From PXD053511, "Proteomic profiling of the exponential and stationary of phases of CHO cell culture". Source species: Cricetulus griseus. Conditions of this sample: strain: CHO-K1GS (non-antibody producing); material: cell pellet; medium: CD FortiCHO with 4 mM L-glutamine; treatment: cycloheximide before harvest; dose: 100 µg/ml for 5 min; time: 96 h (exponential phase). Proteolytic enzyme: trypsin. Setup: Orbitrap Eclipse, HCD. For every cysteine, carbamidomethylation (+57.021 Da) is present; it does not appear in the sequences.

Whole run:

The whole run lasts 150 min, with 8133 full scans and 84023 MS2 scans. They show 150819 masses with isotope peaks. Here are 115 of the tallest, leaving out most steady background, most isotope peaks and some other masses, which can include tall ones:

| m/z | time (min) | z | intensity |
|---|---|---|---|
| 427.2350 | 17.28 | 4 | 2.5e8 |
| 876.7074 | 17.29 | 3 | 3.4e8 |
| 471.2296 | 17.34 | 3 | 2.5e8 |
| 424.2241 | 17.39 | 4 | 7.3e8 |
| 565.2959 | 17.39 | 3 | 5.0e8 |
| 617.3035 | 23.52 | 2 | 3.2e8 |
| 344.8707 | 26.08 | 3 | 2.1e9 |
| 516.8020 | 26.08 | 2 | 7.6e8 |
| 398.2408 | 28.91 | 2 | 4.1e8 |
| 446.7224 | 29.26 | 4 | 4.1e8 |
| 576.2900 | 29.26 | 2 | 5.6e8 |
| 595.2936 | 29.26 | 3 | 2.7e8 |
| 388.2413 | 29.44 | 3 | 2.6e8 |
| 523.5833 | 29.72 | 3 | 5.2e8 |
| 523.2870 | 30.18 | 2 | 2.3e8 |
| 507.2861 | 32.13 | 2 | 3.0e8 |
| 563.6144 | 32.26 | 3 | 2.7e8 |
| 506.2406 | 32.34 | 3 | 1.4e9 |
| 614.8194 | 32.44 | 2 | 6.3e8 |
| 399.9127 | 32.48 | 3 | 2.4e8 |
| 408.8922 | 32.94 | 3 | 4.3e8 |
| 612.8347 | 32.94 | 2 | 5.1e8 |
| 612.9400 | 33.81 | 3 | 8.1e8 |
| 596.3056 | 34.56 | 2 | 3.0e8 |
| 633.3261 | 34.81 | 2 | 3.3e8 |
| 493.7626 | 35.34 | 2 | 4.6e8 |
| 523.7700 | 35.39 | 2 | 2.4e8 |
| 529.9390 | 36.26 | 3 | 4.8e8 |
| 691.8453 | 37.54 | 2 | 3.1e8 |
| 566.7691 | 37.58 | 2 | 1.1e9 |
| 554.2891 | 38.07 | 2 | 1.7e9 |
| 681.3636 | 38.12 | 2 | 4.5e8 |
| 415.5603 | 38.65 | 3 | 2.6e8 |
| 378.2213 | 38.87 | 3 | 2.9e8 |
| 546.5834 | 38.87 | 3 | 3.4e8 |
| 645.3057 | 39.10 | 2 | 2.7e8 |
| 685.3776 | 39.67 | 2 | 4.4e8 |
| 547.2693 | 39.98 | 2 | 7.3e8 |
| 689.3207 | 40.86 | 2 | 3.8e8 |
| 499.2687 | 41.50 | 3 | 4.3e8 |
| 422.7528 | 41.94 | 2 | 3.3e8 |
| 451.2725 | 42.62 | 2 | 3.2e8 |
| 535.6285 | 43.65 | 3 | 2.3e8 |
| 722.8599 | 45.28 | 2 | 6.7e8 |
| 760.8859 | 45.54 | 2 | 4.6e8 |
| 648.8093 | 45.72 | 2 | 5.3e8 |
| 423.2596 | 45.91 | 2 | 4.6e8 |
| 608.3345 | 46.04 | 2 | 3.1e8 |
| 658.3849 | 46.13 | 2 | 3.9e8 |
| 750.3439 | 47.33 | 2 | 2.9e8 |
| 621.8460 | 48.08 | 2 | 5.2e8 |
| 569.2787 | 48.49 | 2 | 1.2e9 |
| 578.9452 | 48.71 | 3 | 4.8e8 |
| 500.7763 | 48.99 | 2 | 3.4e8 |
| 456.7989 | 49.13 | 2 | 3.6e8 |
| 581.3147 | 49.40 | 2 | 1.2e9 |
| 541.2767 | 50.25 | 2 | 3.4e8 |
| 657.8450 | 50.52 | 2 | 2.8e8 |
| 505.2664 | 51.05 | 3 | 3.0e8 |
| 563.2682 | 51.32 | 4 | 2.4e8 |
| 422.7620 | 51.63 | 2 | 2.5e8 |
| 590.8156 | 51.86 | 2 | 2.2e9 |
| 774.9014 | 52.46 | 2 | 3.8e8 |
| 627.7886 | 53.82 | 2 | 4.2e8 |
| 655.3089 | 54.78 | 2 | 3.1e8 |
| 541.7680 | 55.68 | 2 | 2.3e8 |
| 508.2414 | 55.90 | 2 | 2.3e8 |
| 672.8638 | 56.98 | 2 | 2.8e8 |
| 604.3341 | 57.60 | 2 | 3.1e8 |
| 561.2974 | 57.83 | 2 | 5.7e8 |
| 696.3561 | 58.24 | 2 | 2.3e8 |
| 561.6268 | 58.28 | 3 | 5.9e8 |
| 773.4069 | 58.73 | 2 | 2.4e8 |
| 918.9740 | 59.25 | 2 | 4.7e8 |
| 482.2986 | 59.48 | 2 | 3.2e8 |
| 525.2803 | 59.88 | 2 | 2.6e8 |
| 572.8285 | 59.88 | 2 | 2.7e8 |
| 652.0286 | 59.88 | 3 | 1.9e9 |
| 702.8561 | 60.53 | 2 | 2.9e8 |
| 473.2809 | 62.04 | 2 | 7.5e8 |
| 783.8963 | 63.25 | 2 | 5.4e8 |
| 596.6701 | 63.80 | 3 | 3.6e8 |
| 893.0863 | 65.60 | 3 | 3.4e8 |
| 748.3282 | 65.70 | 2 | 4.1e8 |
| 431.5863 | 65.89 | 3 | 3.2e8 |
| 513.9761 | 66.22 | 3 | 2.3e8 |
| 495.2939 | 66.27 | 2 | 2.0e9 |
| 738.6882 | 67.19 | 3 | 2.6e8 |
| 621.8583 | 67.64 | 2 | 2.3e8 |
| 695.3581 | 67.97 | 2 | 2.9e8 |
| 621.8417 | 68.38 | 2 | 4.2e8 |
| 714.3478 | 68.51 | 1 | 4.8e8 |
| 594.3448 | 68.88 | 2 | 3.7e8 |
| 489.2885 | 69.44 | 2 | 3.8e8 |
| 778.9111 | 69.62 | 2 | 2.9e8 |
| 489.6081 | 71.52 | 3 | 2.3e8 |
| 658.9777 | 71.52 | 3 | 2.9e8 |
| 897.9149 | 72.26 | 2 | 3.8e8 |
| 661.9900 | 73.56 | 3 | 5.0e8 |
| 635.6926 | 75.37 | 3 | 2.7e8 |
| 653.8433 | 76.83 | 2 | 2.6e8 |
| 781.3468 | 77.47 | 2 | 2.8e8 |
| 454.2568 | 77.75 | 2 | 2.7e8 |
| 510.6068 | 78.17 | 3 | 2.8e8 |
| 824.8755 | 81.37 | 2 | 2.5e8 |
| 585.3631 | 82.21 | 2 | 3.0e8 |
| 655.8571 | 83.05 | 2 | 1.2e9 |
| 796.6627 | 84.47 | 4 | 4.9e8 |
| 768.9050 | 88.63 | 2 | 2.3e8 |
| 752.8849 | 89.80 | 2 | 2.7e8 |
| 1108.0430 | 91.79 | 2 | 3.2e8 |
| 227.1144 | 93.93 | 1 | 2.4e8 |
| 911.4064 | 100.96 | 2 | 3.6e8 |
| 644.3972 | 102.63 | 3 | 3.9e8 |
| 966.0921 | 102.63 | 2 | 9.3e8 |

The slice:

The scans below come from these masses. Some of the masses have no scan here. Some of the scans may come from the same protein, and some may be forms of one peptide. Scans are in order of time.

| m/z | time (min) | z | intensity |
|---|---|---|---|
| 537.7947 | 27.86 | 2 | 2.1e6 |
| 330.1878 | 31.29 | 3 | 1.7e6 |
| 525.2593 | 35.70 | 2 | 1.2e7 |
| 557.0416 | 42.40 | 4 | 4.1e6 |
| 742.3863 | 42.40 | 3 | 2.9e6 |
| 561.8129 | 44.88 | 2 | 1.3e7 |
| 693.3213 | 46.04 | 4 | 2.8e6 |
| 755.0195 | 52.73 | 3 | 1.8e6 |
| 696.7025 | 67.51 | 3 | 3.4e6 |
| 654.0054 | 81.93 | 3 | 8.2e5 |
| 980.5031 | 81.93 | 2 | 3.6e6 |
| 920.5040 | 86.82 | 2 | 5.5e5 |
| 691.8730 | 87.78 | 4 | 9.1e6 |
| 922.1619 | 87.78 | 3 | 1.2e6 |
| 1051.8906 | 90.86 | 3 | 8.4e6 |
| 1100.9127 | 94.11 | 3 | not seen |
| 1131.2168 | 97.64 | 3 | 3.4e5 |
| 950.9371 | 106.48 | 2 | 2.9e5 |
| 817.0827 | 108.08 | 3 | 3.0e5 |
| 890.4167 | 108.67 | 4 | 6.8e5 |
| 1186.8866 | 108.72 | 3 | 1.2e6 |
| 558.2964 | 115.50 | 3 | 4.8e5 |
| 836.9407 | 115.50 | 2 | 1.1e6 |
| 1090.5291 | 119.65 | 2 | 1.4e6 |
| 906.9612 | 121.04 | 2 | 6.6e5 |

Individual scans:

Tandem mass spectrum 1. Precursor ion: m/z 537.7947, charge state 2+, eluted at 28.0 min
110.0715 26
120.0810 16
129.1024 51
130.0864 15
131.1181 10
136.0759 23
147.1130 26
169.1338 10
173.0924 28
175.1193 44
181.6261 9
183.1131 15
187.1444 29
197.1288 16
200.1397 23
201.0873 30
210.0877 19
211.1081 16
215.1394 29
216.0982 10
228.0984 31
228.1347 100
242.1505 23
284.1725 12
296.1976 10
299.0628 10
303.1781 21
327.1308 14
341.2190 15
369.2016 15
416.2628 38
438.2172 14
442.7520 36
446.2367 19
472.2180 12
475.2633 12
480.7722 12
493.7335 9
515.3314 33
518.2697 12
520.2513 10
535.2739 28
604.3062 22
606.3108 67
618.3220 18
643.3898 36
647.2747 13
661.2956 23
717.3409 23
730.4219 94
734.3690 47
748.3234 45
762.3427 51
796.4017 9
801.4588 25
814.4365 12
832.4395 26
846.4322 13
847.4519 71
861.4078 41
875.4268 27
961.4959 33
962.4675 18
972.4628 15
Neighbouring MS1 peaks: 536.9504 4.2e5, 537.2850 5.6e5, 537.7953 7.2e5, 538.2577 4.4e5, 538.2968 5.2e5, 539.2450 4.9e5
Best candidate: INIQAGETTK
Match probability: 99%
Alternatives: none found
Protein: UbiA prenyltransferase domain-containing protein 1 (Ubiad1, G3IEF0)
Peak annotations:
y1: 147.11
y5: 535.27
y6: 606.31
y7: 734.37
y8: 847.45
y9: 961.50
b2: 228.13
b3: 341.22
y1-H2O: 129.10
y1-NH3: 130.09
y7-NH3: 717.34
b2-NH3: 211.11
a2: 200.14

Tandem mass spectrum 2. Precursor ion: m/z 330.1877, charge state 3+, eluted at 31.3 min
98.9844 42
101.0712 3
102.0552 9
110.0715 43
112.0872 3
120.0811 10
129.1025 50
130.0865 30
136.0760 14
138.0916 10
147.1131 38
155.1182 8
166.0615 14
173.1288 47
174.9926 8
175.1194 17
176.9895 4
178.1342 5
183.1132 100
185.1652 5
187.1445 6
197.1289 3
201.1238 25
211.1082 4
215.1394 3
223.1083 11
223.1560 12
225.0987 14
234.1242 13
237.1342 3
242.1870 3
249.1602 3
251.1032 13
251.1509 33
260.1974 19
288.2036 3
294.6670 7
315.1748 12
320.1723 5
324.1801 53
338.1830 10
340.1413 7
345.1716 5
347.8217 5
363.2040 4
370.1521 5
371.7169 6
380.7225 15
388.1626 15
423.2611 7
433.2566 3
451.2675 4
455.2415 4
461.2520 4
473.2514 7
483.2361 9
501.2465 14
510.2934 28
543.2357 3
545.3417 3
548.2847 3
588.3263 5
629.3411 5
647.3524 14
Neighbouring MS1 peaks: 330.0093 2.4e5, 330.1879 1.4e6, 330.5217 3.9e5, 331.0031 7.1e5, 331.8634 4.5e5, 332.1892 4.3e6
Best candidate: EVLHSYLK
Match probability: 99%
Alternatives: none found
Protein: Mitochondrial-processing peptidase subunit alpha (Pmpca, A0A8C2QE55)
Peak annotations:
y1: 147.11
y2: 260.20
y3: 423.26
y4: 510.29
y5: 647.35
y5^2: 324.18
y6^2: 380.72
y1-H2O: 129.10
y1-NH3: 130.09
y2-H2O: 242.19
y5-H2O: 629.34
y5-H2O^2: 315.17
y6-H2O^2: 371.72
b2-H2O: 211.11
b4-H2O: 461.25
b5-H2O: 548.28
a1: 102.06
a2: 201.12
int LHS-H2O: 320.17
int LHS: 338.18
int HSY-H2O: 370.15
int HSY: 388.16
int LHSY: 501.25
immonium H: 110.07
immonium Y: 136.08

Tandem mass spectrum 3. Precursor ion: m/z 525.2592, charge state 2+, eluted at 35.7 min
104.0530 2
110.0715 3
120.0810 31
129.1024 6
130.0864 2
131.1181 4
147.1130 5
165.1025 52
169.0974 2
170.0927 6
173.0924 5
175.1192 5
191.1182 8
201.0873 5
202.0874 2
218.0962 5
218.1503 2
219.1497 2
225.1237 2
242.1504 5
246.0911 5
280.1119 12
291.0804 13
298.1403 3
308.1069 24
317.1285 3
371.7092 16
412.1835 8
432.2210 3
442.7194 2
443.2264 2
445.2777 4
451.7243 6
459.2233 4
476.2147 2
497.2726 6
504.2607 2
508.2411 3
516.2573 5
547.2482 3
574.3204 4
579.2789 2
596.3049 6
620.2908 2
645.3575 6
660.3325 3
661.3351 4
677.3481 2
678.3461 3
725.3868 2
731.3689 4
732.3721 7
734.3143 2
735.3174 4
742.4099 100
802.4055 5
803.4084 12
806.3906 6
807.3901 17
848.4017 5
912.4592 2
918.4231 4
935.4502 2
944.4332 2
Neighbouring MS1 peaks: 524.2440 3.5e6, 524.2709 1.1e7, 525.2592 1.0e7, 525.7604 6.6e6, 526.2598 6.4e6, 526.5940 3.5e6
Best candidate: FCPAENIAK
Match probability: 99%
Alternatives: none found
Protein: Mitochondrial-processing peptidase subunit alpha (Pmpca, A0A8C2QE55)
Peak annotations:
y1: 147.11
y2: 218.15
y4: 445.28
y5: 574.32
y6: 645.36
y7: 742.41
y7^2: 371.71
y8^2: 451.72
b2: 308.11
y1-H2O: 129.10
y1-NH3: 130.09
y7-NH3: 725.39
y8-H2O^2: 442.72
a2: 280.11
p-H2O^2: 516.26
int PA: 169.10
int AE-CO: 173.09
int AE: 201.09
int PAE: 298.14
int PAEN: 412.18
int PAENIA: 596.30
immonium F: 120.08
Another precursor seems to contribute: NMAALDAADR (2+, m/z 524.25): y1 175.12, b2 246.09, b3 317.13, y4 432.22, y5 547.25, y6 660.33, y7 731.37, y8 802.41

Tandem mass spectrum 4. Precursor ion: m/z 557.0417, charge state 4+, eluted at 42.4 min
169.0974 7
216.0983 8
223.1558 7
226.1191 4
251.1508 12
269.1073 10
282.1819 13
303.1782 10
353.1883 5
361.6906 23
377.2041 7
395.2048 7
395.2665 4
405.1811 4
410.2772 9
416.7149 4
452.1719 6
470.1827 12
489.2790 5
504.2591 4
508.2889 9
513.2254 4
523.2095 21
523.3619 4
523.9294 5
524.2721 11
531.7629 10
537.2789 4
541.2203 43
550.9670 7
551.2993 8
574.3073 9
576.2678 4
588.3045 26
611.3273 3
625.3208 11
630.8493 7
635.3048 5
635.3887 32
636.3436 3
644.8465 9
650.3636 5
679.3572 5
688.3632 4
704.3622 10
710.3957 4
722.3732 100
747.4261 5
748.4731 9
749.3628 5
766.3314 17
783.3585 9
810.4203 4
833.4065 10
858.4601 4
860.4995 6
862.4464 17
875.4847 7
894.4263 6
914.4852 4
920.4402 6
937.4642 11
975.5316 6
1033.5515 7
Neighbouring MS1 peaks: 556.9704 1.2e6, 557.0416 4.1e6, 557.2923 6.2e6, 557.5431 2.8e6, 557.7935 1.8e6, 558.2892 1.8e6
Best candidate: HMNSAPQKPALISQPTFTEK
Match probability: 99%
Alternatives: none found
Protein: Nuclear pore complex protein (Nup107, G3GY25)
Peak annotations:
y3: 377.20
y4: 524.27
y5: 625.32
y6: 722.37
y6^2: 361.69
y8: 937.46
b2: 269.11
b4: 470.18
b5: 541.22
b7: 766.33
b8: 894.43
b10^2: 531.76
b11^2: 588.30
b12^2: 644.85
b13^2: 688.36
y6-H2O: 704.36
y7-NH3: 833.41
y7-H2O^2: 416.71
y8-NH3: 920.44
b4-H2O: 452.17
b5-H2O: 523.21
b13-H2O^2: 679.36
a5: 513.23
int AP: 169.10
int SQ: 216.10
int PQ: 226.12
int PAL: 282.18
int PALI: 395.27
int KPAL: 410.28
int PTFTE: 576.27
int PQKPAL: 635.39
Another precursor seems to contribute: HLLMSIDQR (2+, m/z 556.80): b2 251.15, y2 303.18, y6 749.36, b7 810.42, y7 862.45, y8 975.53

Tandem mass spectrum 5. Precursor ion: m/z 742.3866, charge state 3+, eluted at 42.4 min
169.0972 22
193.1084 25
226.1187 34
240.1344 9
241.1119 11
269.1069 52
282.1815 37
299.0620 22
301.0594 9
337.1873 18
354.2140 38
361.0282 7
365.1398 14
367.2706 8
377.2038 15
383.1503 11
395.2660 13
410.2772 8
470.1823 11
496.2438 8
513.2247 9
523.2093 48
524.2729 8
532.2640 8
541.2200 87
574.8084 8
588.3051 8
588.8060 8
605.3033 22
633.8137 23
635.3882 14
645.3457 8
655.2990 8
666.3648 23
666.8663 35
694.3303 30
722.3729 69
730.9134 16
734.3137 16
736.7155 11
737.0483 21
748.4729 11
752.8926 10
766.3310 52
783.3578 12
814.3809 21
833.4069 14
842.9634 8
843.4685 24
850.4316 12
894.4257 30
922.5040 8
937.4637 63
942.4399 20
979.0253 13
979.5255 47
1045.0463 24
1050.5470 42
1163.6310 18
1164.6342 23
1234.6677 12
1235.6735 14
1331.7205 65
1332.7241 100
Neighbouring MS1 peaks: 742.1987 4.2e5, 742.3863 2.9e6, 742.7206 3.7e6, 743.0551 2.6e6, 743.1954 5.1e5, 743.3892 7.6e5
The same neutral mass as scan 4, in a different charge state and at about the same time. Shared peaks include that scan's b5, b7, b8, b11^2, y3, y4, y6 and y8.
Best candidate: HMNSAPQKPALISQPTFTEK
Match probability: 99%
Alternatives: none found
Protein: Nuclear pore complex protein (Nup107, G3GY25)
Peak annotations:
y3: 377.20
y4: 524.27
y6: 722.37
y7: 850.43
y8: 937.46
y9: 1050.55
y10: 1163.63
y11: 1234.67
y12: 1331.72
y12^2: 666.36
y15^2: 842.96
y18^2: 979.03
b2: 269.11
b3: 383.15
b4: 470.18
b5: 541.22
b7: 766.33
b8: 894.43
b9^2: 496.24
b11^2: 588.31
y7-NH3: 833.41
b3-H2O: 365.14
b5-H2O: 523.21
a2: 241.11
a5: 513.22
p-NH3^3: 736.72
int AP: 169.10
int PQ: 226.12
int PAL: 282.18
int PQK: 354.21
int PALI: 395.27
int KPAL: 410.28
int PQKPAL: 635.39
b11^2 isotope: 588.81
y12^2 isotope: 666.87
p-NH3^3 isotope: 737.05
y10 isotope: 1164.63
y11 isotope: 1235.67
y12 isotope: 1332.72

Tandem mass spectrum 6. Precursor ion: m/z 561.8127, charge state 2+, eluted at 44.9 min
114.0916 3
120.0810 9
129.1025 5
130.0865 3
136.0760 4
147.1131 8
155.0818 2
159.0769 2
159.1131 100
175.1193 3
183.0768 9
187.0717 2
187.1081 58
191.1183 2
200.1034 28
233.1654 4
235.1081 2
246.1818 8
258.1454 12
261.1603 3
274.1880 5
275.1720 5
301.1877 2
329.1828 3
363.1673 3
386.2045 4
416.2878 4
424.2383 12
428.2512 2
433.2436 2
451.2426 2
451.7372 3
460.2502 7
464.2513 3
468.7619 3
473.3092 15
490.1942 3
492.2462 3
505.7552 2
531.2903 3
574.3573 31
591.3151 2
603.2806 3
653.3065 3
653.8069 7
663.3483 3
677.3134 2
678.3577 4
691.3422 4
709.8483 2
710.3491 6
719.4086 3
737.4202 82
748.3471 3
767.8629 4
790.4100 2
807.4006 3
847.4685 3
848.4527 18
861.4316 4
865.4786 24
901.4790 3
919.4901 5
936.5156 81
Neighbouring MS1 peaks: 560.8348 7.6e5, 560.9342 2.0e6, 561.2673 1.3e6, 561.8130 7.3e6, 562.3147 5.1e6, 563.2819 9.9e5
Best candidate: SVAQYTGGIVK
Match probability: 99%
Alternatives: none found
Protein: Mitochondrial-processing peptidase subunit alpha (Pmpca, A0A8C2QE55)
Peak annotations:
y1: 147.11
y2: 246.18
y4: 416.29
y5: 473.31
y6: 574.36
y7: 737.42
y8: 865.48
y8^2: 433.24
y9: 936.52
y9^2: 468.76
b2: 187.11
b3: 258.15
b4: 386.20
y1-H2O: 129.10
y1-NH3: 130.09
y7-H2O: 719.41
y8-H2O: 847.47
y8-NH3: 848.45
y8-H2O^2: 424.24
y9-NH3: 919.49
y9-NH3^2: 460.25
a2: 159.11
int TG: 159.08
int AQ: 200.10
int TGGI: 329.18
int AQY: 363.17
immonium Y: 136.08

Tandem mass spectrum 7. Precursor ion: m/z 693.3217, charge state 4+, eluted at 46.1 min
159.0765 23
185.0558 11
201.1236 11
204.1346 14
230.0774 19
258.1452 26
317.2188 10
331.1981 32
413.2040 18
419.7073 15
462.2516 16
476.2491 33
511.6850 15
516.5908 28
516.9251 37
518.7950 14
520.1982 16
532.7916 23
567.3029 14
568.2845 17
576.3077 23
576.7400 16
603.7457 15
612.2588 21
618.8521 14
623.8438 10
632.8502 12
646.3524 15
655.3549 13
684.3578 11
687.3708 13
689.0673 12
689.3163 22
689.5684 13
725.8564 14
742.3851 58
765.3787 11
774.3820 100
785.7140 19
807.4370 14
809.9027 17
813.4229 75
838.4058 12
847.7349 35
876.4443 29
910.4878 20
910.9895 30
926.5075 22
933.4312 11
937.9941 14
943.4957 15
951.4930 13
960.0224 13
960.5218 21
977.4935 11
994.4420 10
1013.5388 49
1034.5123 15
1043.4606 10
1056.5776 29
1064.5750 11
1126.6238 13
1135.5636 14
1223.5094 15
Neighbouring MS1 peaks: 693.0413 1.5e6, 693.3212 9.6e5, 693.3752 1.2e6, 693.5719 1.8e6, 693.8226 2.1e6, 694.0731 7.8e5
Best candidate: DNGEFSHHDLAPSLDTGTTEEDRVK
Match probability: 90%
Alternatives: none found
Protein: Nuclear pore complex protein (Nup107, G3GY25)
Peak annotations:
y5: 646.35
y7: 876.44
y8: 977.49
y9: 1034.51
y10: 1135.56
y10^2: 568.28
y13^2: 725.86
y14^2: 774.38
y14^3: 516.59
y15^2: 809.90
y21^3: 785.71
y23^3: 847.73
b2: 230.08
b9^2: 520.20
b10^2: 576.74
b11: 1223.51
b11^2: 612.26
y14-H2O^2: 765.38
b9-NH3^2: 511.69
b11-NH3^2: 603.75
p-NH3^4: 689.07
int PSLD: 413.20
y14^3 isotope: 516.93
p-NH3^4 isotope: 689.32
p-NH3^4 2nd isotope: 689.57
Another precursor seems to contribute: SAVADKHELLSLASSNHLGK (3+, m/z 693.04): b2 159.08, y2 204.13, b3 258.15, y3 317.22, y6 655.35, y7 742.39, y8 813.42, b8 838.41, y9 926.51, b9 951.49, y10 1013.54, b10 1064.58, y11 1126.62

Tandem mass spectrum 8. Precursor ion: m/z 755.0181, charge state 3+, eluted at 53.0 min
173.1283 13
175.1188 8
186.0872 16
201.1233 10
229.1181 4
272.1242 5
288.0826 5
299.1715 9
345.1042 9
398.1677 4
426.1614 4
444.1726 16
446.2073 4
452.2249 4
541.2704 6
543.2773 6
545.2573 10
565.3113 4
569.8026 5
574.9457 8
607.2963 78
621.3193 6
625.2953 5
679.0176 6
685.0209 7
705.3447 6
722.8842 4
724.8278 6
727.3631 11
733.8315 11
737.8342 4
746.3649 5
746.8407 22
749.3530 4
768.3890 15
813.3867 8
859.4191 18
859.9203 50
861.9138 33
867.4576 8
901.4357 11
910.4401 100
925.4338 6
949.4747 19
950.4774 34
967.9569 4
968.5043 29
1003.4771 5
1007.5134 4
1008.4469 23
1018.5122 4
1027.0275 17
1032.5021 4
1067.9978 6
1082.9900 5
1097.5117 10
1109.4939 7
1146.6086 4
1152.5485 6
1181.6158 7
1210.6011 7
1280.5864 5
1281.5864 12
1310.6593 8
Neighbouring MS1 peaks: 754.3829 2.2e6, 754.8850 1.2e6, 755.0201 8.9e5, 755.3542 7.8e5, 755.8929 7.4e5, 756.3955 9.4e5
Best candidate: VGDGDPPGDEWPEQDRLPQR
Match probability: 90%
Alternatives: none found
Protein: UbiA prenyltransferase domain-containing protein 1 (Ubiad1, G3IEF0)
Peak annotations:
y1: 175.12
y9^2: 569.80
y11^2: 727.36
y13^2: 813.39
y14^2: 861.91
y15^2: 910.44
y16^2: 967.96
b3: 272.12
b5: 444.17
y15-H2O^2: 901.44
b5-H2O: 426.16
int DGD: 288.08
int GDGD: 345.10

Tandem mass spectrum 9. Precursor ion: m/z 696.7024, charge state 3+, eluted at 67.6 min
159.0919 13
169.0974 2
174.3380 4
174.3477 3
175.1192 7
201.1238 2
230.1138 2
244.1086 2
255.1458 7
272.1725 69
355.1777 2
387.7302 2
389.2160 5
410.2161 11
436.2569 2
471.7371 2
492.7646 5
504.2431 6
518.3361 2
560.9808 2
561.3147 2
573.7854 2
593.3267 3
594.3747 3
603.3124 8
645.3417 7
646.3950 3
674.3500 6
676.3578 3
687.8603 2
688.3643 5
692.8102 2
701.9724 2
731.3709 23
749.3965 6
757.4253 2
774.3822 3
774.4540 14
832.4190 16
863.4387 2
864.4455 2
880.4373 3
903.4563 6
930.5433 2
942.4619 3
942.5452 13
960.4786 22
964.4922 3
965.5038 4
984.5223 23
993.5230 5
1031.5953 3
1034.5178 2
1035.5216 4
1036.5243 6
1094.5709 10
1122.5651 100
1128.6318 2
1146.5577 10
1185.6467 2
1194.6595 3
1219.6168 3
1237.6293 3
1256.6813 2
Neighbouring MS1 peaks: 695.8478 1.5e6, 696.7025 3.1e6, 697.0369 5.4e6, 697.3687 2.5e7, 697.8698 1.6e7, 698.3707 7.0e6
Best candidate: KYLLGAQPAWGATGAVDVDR
Match probability: 99%
Alternatives: none found
Protein: Mitochondrial-processing peptidase subunit alpha (Pmpca, A0A8C2QE55)
Peak annotations:
y1: 175.12
y3: 389.22
y4: 504.24
y5: 603.31
y6: 674.35
y7: 731.37
y8: 832.42
y9: 903.46
y10: 960.48
y11: 1146.56
y11^2: 573.79
b4: 518.34
b6: 646.40
b7: 774.45
b7^2: 387.73
b8^2: 436.26
b9: 942.55
b10: 1128.63
b11: 1185.65
b11^2: 593.33
b12: 1256.68
y4-NH3^2: 244.11
y10-H2O: 942.46
y10-H2O^2: 471.74
b7-NH3: 757.43
int GAT: 230.11
int PAW: 355.18
immonium W: 159.09

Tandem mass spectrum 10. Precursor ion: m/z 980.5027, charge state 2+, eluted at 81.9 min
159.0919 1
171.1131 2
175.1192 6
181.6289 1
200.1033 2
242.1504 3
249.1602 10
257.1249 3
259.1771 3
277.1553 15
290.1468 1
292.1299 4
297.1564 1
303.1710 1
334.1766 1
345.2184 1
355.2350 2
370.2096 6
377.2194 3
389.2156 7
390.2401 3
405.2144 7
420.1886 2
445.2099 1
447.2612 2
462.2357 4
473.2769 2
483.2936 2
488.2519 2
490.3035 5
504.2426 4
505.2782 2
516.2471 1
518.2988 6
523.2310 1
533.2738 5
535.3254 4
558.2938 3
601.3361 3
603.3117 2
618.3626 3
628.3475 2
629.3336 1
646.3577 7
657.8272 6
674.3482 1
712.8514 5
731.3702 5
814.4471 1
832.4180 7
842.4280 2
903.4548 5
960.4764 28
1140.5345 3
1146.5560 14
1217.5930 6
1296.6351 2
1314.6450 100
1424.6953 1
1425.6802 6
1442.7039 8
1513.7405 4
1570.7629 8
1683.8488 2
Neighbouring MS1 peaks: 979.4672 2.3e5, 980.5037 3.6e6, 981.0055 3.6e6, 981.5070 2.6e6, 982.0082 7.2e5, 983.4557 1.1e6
Compared with scan 9, this peptide measures about 128.09 Da lighter. Recurring here: scan 9's y4, y5, y6, y7, y8, y9, y10 and y11. Moved by the same mass: that scan's b4 to 390.24 (b3 here), b6 to 518.30 (b5 here), b7 to 646.36 (b6 here), b9 to 814.45 (b8 here).
Best candidate: YLLGAQPAWGATGAVDVDR
Match probability: 99%
Alternatives: none found
Protein: Mitochondrial-processing peptidase subunit alpha (Pmpca, A0A8C2QE55)
Peak annotations:
y1: 175.12
y2: 290.15
y3: 389.22
y4: 504.24
y5: 603.31
y6: 674.35
y7: 731.37
y8: 832.42
y9: 903.45
y10: 960.48
y11: 1146.56
y12: 1217.59
y13: 1314.65
y13^2: 657.83
y14: 1442.70
y15: 1513.74
y16: 1570.76
y17: 1683.85
y17^2: 842.43
b2: 277.16
b3: 390.24
b4: 447.26
b5: 518.30
b6: 646.36
b8: 814.45
y13-H2O: 1296.64
y14-H2O: 1424.70
y14-NH3: 1425.68
y14-H2O^2: 712.85
b6-H2O: 628.35
b6-NH3: 629.33
a2: 249.16
a5: 490.30
a6: 618.36
int LG: 171.11
int AQ: 200.10
int LGA: 242.15
int GAQ: 257.12
int AQP: 297.16
int LLGA: 355.24
int LGAQ: 370.21
immonium W: 159.09

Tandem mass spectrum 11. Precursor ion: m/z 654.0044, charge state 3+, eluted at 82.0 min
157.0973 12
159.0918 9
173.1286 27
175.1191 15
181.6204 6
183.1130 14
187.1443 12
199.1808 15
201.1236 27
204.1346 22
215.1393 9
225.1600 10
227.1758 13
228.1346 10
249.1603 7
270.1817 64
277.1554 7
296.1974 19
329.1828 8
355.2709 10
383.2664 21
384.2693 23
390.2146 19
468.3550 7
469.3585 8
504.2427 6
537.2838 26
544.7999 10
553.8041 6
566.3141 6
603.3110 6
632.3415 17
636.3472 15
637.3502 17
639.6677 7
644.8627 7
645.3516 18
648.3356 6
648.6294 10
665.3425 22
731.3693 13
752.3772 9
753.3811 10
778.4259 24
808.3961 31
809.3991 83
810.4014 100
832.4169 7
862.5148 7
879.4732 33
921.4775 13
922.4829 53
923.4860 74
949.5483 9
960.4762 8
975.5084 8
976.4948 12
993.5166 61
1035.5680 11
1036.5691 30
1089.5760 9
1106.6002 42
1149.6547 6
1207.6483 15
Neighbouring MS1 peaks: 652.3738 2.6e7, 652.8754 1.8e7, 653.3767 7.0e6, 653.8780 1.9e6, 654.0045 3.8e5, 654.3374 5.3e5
Same neutral mass as scan 10, at another charge and at about the same time. The peaks in common include scan 10's b2, y1, y4, y5, y7, y8 and y10.
Best candidate: YLLGAQPAWGATGAVDVDR
Match probability: 90%
Alternatives: none found
Protein: Mitochondrial-processing peptidase subunit alpha (Pmpca, A0A8C2QE55)
Peak annotations:
y1: 175.12
y4: 504.24
y5: 603.31
y7: 731.37
y8: 832.42
y10: 960.48
b2: 277.16
a2: 249.16
immonium W: 159.09
Another precursor seems to contribute: VTLNTLQFWGK (2+, m/z 653.86): b2 201.12, y2 204.13, y3 390.21, y4 537.28, y5 665.34, y6 778.43, y7 879.47, y8 993.52, y9 1106.60, y10 1207.65

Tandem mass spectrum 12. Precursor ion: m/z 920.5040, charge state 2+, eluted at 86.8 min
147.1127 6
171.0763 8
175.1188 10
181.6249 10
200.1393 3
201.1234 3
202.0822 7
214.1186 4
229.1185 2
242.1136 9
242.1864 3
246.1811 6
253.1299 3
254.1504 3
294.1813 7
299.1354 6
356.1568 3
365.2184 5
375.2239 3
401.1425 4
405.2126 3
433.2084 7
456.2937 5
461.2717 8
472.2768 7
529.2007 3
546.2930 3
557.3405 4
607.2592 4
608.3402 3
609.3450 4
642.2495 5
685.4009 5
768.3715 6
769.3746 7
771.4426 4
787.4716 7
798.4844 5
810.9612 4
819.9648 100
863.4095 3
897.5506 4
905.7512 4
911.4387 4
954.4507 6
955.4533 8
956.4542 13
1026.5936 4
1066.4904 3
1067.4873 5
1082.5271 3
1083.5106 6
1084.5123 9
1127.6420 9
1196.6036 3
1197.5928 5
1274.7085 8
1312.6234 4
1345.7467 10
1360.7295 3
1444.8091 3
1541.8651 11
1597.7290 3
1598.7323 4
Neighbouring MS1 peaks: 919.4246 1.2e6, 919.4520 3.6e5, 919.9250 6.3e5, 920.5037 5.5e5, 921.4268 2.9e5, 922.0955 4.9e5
Best candidate: SNPPVAFTEVLQTPAIR
Match probability: 99%
Alternatives: none found
Protein: Protein phosphatase 1 regulatory subunit 3F isoform X2 (Ppp1r3f, A0A8C2MXU6)
Peak annotations:
y1: 175.12
y4: 456.29
y5: 557.34
y6: 685.40
y7: 798.48
y8: 897.55
y9: 1026.59
y10: 1127.64
y11: 1274.71
y12: 1345.75
y13: 1444.81
y14: 1541.87
y14^2: 771.44
y15^2: 819.96
b2: 202.08
b3: 299.14
y15-H2O^2: 810.96
int EV-CO: 201.12
int EV: 229.12
int PPV: 294.18
int PPVA: 365.22

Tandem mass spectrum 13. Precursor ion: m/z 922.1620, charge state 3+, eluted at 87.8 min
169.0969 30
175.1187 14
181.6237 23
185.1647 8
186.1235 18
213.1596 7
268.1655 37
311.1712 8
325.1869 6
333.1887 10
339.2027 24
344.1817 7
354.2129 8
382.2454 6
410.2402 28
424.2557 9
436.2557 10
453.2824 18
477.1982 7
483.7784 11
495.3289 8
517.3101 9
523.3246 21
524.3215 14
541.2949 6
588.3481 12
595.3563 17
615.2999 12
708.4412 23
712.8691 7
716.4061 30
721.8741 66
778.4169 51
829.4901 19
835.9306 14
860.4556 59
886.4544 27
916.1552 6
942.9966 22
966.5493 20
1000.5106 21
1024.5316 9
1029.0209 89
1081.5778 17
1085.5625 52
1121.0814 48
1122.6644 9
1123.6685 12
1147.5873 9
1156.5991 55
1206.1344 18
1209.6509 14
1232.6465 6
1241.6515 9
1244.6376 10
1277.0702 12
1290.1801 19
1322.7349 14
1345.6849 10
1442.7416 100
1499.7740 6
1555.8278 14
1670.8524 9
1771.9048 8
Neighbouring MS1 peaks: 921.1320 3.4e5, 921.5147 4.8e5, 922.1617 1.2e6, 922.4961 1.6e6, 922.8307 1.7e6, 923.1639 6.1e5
Best candidate: GKPAVAALGDLTDLPTYDHIQAALASR
Match probability: 99%
Alternatives: none found
Protein: Mitochondrial-processing peptidase subunit alpha (Pmpca, A0A8C2QE55)
Peak annotations:
y1: 175.12
y3: 333.19
y5: 517.31
y6: 588.35
y7: 716.41
y8: 829.49
y9: 966.55
y9^2: 483.78
y10: 1081.58
y10^2: 541.29
y11: 1244.64
y12: 1345.68
y13: 1442.74
y13^2: 721.87
y14: 1555.83
y14^2: 778.42
y15: 1670.85
y15^2: 835.93
y16: 1771.90
y16^2: 886.45
y17^2: 943.00
y18^2: 1000.51
y19^2: 1029.02
y20^2: 1085.56
y21^2: 1121.08
y22^2: 1156.60
y23^2: 1206.13
y24^2: 1241.65
y25^2: 1290.18
y25^3: 860.46
b2: 186.12
b4: 354.21
b5: 453.28
b6: 524.32
b7: 595.36
b8: 708.44
b13: 1209.65
b14: 1322.73
y13-H2O^2: 712.87
y22-H2O^2: 1147.59
y24-H2O^2: 1232.65
b2-NH3: 169.10
b5-NH3: 436.26
p-H2O^3: 916.16
int PAV: 268.17
int PAVA: 339.20
int PAVAA: 410.24
int PTYD: 477.20
int PAVAAL: 523.32

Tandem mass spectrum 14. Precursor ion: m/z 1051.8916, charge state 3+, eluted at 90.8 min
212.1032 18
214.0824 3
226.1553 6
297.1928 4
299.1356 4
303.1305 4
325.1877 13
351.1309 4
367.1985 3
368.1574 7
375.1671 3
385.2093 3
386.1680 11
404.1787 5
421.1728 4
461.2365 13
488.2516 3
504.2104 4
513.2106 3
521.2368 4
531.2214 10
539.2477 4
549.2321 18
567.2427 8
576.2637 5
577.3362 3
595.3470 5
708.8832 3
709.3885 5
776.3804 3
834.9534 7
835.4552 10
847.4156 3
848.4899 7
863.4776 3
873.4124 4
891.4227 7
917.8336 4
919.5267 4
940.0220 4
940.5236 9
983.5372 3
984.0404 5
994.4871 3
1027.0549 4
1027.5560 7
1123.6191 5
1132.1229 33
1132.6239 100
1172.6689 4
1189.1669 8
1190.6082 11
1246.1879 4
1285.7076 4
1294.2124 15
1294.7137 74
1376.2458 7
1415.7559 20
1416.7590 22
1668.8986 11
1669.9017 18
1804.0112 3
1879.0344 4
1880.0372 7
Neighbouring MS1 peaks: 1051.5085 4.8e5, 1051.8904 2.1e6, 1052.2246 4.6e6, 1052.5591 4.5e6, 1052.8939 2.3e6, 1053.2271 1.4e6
Best candidate: SSGATYPNIPLSSPLPGVPKPVFATVDGQEK
Match probability: 99%
Alternatives: none found
Protein: Mitochondrial-processing peptidase subunit alpha (Pmpca, A0A8C2QE55)
Peak annotations:
y4: 461.24
y5: 576.26
y7: 776.38
y8: 847.42
y9: 994.49
y11: 1190.61
y13: 1415.76
y16: 1668.90
y16^2: 834.95
y18: 1879.03
y18^2: 940.02
y19^2: 983.54
y20^2: 1027.05
y22^2: 1132.12
y25^2: 1294.21
b4: 303.13
b5: 404.18
b6: 567.24
b9: 891.42
y22-NH3^2: 1123.62
y25-NH3^2: 1285.71
b3-H2O: 214.08
b5-H2O: 386.17
b6-H2O: 549.23
b9-H2O: 873.41
a6: 539.25
int PNI: 325.19
int YPN: 375.17
int PLSS: 385.21
int YPNI: 488.25
int PLSSPL: 595.35
y16^2 isotope: 835.46
y18^2 isotope: 940.52
y19^2 isotope: 984.04
y20^2 isotope: 1027.56
y13 isotope: 1416.76
y16 isotope: 1669.90
y18 isotope: 1880.04

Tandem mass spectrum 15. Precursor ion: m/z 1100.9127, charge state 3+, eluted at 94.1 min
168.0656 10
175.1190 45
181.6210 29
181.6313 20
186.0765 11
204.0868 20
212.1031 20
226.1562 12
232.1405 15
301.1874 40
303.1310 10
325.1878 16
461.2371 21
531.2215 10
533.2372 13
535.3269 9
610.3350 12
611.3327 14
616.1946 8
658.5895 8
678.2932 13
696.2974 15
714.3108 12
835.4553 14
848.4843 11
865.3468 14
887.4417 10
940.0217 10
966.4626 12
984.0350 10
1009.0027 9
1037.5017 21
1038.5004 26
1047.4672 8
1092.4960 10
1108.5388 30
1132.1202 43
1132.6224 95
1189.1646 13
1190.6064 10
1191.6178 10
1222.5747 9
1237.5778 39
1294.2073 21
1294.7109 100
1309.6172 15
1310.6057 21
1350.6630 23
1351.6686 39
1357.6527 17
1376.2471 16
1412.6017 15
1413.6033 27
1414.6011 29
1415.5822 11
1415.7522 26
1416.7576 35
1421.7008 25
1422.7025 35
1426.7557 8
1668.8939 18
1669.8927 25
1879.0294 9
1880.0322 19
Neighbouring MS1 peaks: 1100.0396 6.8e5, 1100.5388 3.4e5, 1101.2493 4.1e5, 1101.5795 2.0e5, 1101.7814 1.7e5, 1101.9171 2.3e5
Compared with scan 14, this peptide measures about 147.06 Da heavier. The peaks in common include that scan's y4, y11, y13, y16, y18, y18^2, y22^2 and y25^2. Shifted by that mass: scan 14's b6 to 714.31 (b7 here), b9 to 1038.50 (b10 here).
Best candidate: FSSGATYPNIPLSSPLPGVPKPVFATVDGQEK
Match probability: 60%
Alternatives: none found
Protein: Mitochondrial-processing peptidase subunit alpha (Pmpca, A0A8C2QE55), if the peptide is right
Peak annotations:
y4: 461.24
y11: 1190.61
y13: 1415.75
y16: 1668.89
y18: 1879.03
y18^2: 940.02
y22^2: 1132.12
y25^2: 1294.21
b7: 714.31
b10: 1038.50
b14: 1422.70
b6-H2O: 533.24
b7-H2O: 696.30
y22^2 isotope: 1132.62
y11 isotope: 1191.62
y13 isotope: 1416.76
y16 isotope: 1669.89
y18 isotope: 1880.03

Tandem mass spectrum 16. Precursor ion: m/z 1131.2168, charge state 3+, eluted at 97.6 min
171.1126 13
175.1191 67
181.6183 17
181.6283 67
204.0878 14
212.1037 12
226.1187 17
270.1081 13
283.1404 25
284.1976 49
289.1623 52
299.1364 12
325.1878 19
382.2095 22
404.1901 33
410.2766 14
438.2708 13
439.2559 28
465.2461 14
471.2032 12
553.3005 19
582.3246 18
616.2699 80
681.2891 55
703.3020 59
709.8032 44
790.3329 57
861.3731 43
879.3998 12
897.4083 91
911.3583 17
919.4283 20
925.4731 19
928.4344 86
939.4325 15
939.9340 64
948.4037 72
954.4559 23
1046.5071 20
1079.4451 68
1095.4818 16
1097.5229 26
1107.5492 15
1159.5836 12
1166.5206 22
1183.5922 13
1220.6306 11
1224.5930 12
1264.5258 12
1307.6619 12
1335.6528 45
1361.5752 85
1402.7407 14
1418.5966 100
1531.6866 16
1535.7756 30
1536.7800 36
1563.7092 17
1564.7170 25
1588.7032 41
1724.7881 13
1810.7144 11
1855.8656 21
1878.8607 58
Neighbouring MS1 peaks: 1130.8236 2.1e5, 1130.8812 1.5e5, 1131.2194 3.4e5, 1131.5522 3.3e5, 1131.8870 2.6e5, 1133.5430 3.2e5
Best candidate: SLPGAGVGGTGAGDPLLDPGLGLGPGQMSASSPDDGGR picked at isotope +1
Match probability: 99%
Alternatives: none found
Protein: Protein phosphatase 1 regulatory subunit 3F isoform X2 (Ppp1r3f, A0A8C2MXU6)
Peak annotations:
y1: 175.12
y3: 289.16
y4: 404.19
y6: 616.27
y7: 703.30
y8: 790.33
y9: 861.37
y10: 948.40
y11: 1079.45
y13: 1264.53
y14: 1361.58
y14^2: 681.29
y15: 1418.60
y15^2: 709.80
y16: 1531.69
y17: 1588.70
y20: 1855.87
y20^2: 928.43
b7: 582.32
b12: 925.47
b14: 1097.52
b16: 1307.66
b18: 1535.78
y20-H2O^2: 919.43
b6-H2O: 465.25
b17-H2O: 1402.74
int GL: 171.11
int GPG: 212.10
int PGA: 226.12
int GDP: 270.11
int PGQ: 283.14
int LGL: 284.20
int PGLG: 325.19
int PGAGV: 382.21
int PGLGL: 438.27
int DPLL: 439.26
b18 isotope: 1536.78

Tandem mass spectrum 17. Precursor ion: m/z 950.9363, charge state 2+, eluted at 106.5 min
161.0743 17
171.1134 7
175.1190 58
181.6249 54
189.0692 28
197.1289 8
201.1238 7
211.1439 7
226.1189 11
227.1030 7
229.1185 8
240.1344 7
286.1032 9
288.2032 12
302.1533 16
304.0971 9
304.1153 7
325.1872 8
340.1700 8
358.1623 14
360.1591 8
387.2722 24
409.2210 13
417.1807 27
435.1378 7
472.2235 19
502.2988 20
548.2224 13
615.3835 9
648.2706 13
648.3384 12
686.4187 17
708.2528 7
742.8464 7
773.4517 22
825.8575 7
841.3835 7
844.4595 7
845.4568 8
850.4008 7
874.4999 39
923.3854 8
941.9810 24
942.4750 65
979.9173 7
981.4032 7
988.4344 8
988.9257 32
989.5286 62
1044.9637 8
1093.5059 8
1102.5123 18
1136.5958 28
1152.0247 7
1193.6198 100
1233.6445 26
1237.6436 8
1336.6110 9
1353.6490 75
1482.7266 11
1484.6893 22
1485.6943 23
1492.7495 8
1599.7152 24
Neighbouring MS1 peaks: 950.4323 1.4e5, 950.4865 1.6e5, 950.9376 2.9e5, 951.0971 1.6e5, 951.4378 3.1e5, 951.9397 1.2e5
Best candidate: GMLDMCGFDTSALDVIR
Match probability: 99%
Alternatives: none found
Protein: RNA-binding protein RO60 (Ro60, A0A3L7HK29)
Peak annotations:
y1: 175.12
y2: 288.20
y3: 387.27
y4: 502.30
y5: 615.38
y6: 686.42
y7: 773.45
y8: 874.50
y9: 989.53
y10: 1136.60
y11: 1193.62
y12: 1353.65
y13: 1484.69
y13^2: 742.85
y14: 1599.72
b2: 189.07
b3: 302.15
b4: 417.18
b5: 548.22
b6: 708.25
y12-NH3: 1336.61
a2: 161.07
int LD-CO: 201.12
int LD: 229.12
int DTS-H2O: 286.10
int DTS: 304.12
int MLD: 360.16
y13 isotope: 1485.69

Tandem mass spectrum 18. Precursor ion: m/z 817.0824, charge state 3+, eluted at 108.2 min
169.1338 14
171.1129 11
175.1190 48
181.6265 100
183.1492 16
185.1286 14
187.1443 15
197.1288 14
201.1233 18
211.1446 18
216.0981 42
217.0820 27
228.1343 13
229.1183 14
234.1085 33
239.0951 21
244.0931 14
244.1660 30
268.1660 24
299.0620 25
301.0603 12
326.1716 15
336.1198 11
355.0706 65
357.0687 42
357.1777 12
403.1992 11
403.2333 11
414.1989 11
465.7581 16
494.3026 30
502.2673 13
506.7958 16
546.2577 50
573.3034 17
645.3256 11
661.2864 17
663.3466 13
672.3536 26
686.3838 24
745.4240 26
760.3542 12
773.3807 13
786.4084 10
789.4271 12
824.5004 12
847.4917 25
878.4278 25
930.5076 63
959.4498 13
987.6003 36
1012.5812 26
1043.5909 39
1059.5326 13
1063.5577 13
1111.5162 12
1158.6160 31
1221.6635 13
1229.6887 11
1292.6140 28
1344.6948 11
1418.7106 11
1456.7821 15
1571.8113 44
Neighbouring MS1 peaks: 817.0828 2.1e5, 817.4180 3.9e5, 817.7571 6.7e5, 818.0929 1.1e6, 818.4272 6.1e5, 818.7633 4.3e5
Best candidate: LRESSLMLLDQGLDPLGYDVQS
Match probability: 90%
Alternatives: none found
Protein: Nuclear pore complex protein (Nup107, G3GY25)
Peak annotations:
y2: 234.11
y8: 878.43
b5: 573.30
b6: 686.38
b8: 930.51
b8^2: 465.76
b9: 1043.59
b10: 1158.62
b12^2: 672.35
b13: 1456.78
b14: 1571.81
b14^2: 786.41
y2-H2O: 216.10
y2-NH3: 217.08
b12-H2O^2: 663.35
int PLG: 268.17
int LDP: 326.17
int GYD: 336.12
int LDQ: 357.18
int LDQG: 414.20
int PLGYD: 546.26
int PLGYDV: 645.33

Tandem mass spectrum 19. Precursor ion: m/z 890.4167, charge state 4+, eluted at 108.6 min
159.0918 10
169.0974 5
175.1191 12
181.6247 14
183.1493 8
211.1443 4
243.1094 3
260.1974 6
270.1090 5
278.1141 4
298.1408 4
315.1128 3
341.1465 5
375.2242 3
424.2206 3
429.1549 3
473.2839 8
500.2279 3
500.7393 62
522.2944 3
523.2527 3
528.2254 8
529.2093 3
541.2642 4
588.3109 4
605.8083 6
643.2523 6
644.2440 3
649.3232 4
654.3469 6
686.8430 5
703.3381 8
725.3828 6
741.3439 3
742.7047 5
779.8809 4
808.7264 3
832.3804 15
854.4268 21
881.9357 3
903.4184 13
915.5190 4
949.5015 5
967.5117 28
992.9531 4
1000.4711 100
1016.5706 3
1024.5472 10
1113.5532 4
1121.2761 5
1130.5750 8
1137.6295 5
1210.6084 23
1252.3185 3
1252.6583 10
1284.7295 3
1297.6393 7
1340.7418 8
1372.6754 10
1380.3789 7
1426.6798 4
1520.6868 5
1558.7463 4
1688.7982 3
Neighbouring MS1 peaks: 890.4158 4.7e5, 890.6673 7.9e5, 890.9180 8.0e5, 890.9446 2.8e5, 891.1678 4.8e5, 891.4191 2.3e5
Best candidate: IPQDSIAEIYNQWEEQGMESPLPAEDDNAIR
Match probability: 99%
Alternatives: none found
Protein: Nuclear pore complex protein (Nup107, G3GY25)
Peak annotations:
y1: 175.12
y4: 473.28
y5: 588.31
y6: 703.34
y7: 832.38
y8: 903.42
y9: 1000.47
y9^2: 500.74
y10: 1113.55
y11: 1210.61
y11^2: 605.81
y12: 1297.64
y12^2: 649.32
y13: 1426.68
b2: 211.14
b5: 541.26
b6: 654.35
b7: 725.38
b8: 854.43
b9: 967.51
b10: 1130.58
b12: 1372.68
b13: 1558.75
b5-H2O: 523.25
b9-H2O: 949.50
a2: 183.15
int PA: 169.10
int NQ: 243.11
int YN: 278.11
int PAE: 298.14
int PQD: 341.15
immonium W: 159.09

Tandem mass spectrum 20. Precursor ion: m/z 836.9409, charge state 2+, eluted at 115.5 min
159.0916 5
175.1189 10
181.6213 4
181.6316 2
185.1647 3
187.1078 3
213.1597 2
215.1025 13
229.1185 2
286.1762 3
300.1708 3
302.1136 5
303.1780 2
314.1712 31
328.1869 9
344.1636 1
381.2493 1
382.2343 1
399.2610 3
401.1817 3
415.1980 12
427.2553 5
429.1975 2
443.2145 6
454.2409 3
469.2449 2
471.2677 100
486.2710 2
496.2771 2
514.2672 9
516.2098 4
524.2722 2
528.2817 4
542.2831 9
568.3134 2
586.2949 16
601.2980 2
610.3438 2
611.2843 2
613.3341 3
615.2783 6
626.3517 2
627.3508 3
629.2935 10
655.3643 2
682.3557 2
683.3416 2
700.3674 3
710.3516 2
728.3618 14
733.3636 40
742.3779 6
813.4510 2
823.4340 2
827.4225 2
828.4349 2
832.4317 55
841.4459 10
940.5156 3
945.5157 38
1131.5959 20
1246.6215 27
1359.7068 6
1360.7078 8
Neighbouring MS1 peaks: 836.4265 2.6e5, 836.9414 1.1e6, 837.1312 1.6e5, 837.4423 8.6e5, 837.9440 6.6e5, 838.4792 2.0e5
Best candidate: VDVIDWLVFDPAQR
Match probability: 99%
Alternatives: none found
Protein: Nuclear pore complex protein (Nup107, G3GY25)
Peak annotations:
y1: 175.12
y2: 303.18
y4: 471.27
y5: 586.29
y6: 733.36
y7: 832.43
y8: 945.52
y9: 1131.60
y10: 1246.62
y11: 1359.71
b2: 215.10
b3: 314.17
b4: 427.26
b5: 542.28
b6: 728.36
b7: 841.45
b8: 940.52
y4-NH3: 454.24
b5-H2O: 524.27
b6-H2O: 710.35
b7-H2O: 823.43
a2: 187.11
a3: 286.18
a4: 399.26
a6: 700.37
a7: 813.45
int VI-CO: 185.16
int VI: 213.16
int ID: 229.12
int WL: 300.17
int DW: 302.11
int DVI: 328.19
int IDW: 415.20
int DVID: 443.21
int VIDW: 514.27
int IDWL: 528.28
immonium W: 159.09
y11 isotope: 1360.71

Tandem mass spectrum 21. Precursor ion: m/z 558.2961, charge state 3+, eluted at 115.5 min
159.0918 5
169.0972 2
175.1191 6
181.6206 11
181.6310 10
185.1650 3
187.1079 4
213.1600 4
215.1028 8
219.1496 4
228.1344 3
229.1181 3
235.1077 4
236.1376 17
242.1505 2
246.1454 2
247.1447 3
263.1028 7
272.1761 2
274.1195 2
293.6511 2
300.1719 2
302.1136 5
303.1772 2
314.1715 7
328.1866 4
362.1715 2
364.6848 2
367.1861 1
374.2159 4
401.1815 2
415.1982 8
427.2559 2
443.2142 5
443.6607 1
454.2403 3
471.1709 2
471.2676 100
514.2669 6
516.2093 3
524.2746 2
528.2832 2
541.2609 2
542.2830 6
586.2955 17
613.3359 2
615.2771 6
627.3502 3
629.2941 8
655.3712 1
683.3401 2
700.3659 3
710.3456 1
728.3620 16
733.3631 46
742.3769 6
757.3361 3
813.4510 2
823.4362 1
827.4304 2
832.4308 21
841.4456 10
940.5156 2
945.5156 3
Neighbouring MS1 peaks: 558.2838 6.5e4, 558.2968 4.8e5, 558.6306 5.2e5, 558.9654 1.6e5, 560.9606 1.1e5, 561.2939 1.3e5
The same neutral mass as scan 20, at another charge and at about the same time. Recurring here: scan 20's b8, y1, y2, y4, y5, y6, y7 and y8.
Best candidate: VDVIDWLVFDPAQR
Match probability: 99%
Alternatives: none found
Protein: Nuclear pore complex protein (Nup107, G3GY25)
Peak annotations:
y1: 175.12
y2: 303.18
y3: 374.22
y4: 471.27
y4^2: 236.14
y5: 586.30
y5^2: 293.65
y6: 733.36
y6^2: 367.19
y7: 832.43
y8: 945.52
b2: 215.10
b3: 314.17
b4: 427.26
b5: 542.28
b6: 728.36
b7: 841.45
b8: 940.52
y4-NH3: 454.24
b5-H2O: 524.27
b6-H2O: 710.35
b7-H2O: 823.44
a2: 187.11
a6: 700.37
a7: 813.45
int PA: 169.10
int VI-CO: 185.17
int VI: 213.16
int VF-CO: 219.15
int ID: 229.12
int FD-CO: 235.11
int VF: 247.14
int FD: 263.10
int WL-CO: 272.18
int DW-CO: 274.12
int WL: 300.17
int DW: 302.11
int DVI: 328.19
int VFD: 362.17
int IDW: 415.20
int DVID: 443.21
int VIDW: 514.27
int IDWL: 528.28
immonium W: 159.09

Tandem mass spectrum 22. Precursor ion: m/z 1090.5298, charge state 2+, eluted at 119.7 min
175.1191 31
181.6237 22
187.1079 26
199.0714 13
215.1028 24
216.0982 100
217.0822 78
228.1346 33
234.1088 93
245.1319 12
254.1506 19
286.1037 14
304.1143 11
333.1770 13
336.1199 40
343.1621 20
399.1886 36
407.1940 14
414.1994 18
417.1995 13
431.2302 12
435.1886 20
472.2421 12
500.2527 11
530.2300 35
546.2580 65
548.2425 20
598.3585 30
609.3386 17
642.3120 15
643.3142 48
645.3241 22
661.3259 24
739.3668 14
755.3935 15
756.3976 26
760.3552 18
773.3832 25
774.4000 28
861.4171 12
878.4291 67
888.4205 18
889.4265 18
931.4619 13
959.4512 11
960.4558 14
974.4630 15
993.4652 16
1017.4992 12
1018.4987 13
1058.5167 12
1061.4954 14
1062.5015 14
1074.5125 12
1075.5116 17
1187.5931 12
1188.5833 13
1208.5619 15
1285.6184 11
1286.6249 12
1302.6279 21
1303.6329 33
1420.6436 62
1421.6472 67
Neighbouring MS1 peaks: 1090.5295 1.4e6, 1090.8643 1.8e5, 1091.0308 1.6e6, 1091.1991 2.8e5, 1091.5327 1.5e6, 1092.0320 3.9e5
Relative to scan 18, the neutral mass is about 269.18 Da lighter. Recurring here: scan 18's y2 and y8. Moved by the same mass: that scan's b5 to 304.11 (b3 here), b6 to 417.20 (b4 here), b8 to 661.33 (b6 here), b9 to 774.40 (b7 here), b10 to 889.43 (b8 here).
Best candidate: ESSLMLLDQGLDPLGYDVQS
Match probability: 99%
Alternatives: none found
Protein: Nuclear pore complex protein (Nup107, G3GY25)
Peak annotations:
y2: 234.11
y3: 333.18
y8: 878.43
y9: 993.47
b2: 217.08
b3: 304.11
b4: 417.20
b5: 548.24
b6: 661.33
b7: 774.40
b8: 889.43
b9: 1017.50
b10: 1074.51
b11: 1187.59
b12: 1302.63
y2-H2O: 216.10
b2-H2O: 199.07
b3-H2O: 286.10
b4-H2O: 399.19
b5-H2O: 530.23
b6-H2O: 643.31
b7-H2O: 756.40
b12-NH3: 1285.62
int DV-CO: 187.11
int DV: 215.10
int VQ: 228.13
int LM: 245.13
int GYD: 336.12
int DVQ: 343.16
int LDQG: 414.20
int PLGY: 431.23
int GYDV: 435.19
int PLGYD: 546.26
int PLGYDV: 645.32
b9 isotope: 1018.50
b12-NH3 isotope: 1286.62
b12 isotope: 1303.63

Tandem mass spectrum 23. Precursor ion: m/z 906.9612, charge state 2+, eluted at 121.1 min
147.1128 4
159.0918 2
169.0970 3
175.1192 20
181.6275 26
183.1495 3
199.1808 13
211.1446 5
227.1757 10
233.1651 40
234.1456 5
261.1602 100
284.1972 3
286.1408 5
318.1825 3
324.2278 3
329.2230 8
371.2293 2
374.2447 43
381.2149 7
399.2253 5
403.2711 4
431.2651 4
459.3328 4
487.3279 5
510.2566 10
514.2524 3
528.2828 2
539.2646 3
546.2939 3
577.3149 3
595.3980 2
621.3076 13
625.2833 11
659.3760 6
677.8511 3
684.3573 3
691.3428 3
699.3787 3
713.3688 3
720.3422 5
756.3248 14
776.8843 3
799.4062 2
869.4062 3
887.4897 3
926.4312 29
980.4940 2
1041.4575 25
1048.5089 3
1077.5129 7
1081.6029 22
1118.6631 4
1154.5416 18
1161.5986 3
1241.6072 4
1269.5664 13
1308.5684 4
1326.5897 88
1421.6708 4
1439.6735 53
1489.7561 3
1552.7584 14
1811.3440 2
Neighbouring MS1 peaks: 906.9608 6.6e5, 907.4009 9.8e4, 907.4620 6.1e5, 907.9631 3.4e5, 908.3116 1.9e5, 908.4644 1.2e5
Best candidate: FLILGDLDGLMDEFSK
Match probability: 99%
Alternatives: none found
Protein: Nuclear pore complex protein (Nup107, G3GY25)
Peak annotations:
y1: 147.11
y2: 234.15
y3: 381.21
y4: 510.26
y5: 625.28
y6: 756.32
y7: 869.41
y8: 926.43
y9: 1041.46
y10: 1154.54
y11: 1269.57
y12: 1326.59
y13: 1439.67
y13^2: 720.34
y14: 1552.76
y14^2: 776.88
b2: 261.16
b3: 374.24
b4: 487.33
b6: 659.38
b8: 887.49
y12-H2O: 1308.57
y13-H2O: 1421.67
a2: 233.17
a4: 459.33
int LI-CO: 199.18
int LI: 227.18
int ILG: 284.20
int LGD: 286.14
int ILGD: 399.23

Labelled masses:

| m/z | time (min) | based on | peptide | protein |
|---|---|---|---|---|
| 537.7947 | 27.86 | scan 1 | INIQAGETTK | Ubiad1 |
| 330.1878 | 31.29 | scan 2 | EVLHSYLK | Pmpca |
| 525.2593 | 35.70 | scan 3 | FCPAENIAK | Pmpca |
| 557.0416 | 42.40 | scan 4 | HMNSAPQKPALISQPTFTEK | Nup107 |
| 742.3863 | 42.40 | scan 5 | HMNSAPQKPALISQPTFTEK | Nup107 |
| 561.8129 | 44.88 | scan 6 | SVAQYTGGIVK | Pmpca |
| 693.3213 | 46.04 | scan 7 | DNGEFSHHDLAPSLDTGTTEEDRVK | Nup107 |
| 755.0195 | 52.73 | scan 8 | VGDGDPPGDEWPEQDRLPQR | Ubiad1 |
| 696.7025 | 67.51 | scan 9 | KYLLGAQPAWGATGAVDVDR | Pmpca |
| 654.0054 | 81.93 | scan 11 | YLLGAQPAWGATGAVDVDR | Pmpca |
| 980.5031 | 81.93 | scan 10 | YLLGAQPAWGATGAVDVDR | Pmpca |
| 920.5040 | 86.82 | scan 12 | SNPPVAFTEVLQTPAIR | Ppp1r3f |
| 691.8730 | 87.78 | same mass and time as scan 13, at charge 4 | GKPAVAALGDLTDLPTYDHIQAALASR | Pmpca |
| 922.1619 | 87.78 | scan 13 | GKPAVAALGDLTDLPTYDHIQAALASR | Pmpca |
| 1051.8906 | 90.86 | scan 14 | SSGATYPNIPLSSPLPGVPKPVFATVDGQEK | Pmpca |
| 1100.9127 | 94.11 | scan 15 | FSSGATYPNIPLSSPLPGVPKPVFATVDGQEK (uncertain) | Pmpca, if the peptide is right |
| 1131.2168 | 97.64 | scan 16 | SLPGAGVGGTGAGDPLLDPGLGLGPGQMSASSPDDGGR picked at isotope +1 | Ppp1r3f |
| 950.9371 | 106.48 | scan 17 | GMLDMCGFDTSALDVIR | Ro60 |
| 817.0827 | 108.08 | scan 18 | LRESSLMLLDQGLDPLGYDVQS | Nup107 |
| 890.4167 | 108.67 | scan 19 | IPQDSIAEIYNQWEEQGMESPLPAEDDNAIR | Nup107 |
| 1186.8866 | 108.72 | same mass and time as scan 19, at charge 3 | IPQDSIAEIYNQWEEQGMESPLPAEDDNAIR | Nup107 |
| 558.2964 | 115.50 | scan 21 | VDVIDWLVFDPAQR | Nup107 |
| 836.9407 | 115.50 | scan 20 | VDVIDWLVFDPAQR | Nup107 |
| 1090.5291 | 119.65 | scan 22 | ESSLMLLDQGLDPLGYDVQS | Nup107 |
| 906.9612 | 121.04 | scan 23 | FLILGDLDGLMDEFSK | Nup107 |

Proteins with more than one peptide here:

- Scans 1 and 8: 2 peptides of UbiA prenyltransferase domain-containing protein 1 (Ubiad1, G3IEF0). These scans cover residues 11-40 of its 338 residues.
- Scans 2, 3, 6, 9, 10, 11, 13 and 14: 7 peptides of Mitochondrial-processing peptidase subunit alpha (Pmpca, A0A8C2QE55). These scans cover residues 33-63, 223-231, 235-242, 268-298 and 486-512 of its 524 residues. Scan 15 may belong here too.
- Scans 4, 5, 7, 18, 19, 20, 21, 22 and 23: 7 peptides of Nuclear pore complex protein (Nup107, G3GY25). These scans cover residues 524-539, 653-691, 721-751, 772-791 and 910-931 of its 931 residues.
- Scans 12 and 16: 2 peptides of Protein phosphatase 1 regulatory subunit 3F isoform X2 (Ppp1r3f, A0A8C2MXU6). These scans cover residues 201-238 and 397-413 of its 800 residues.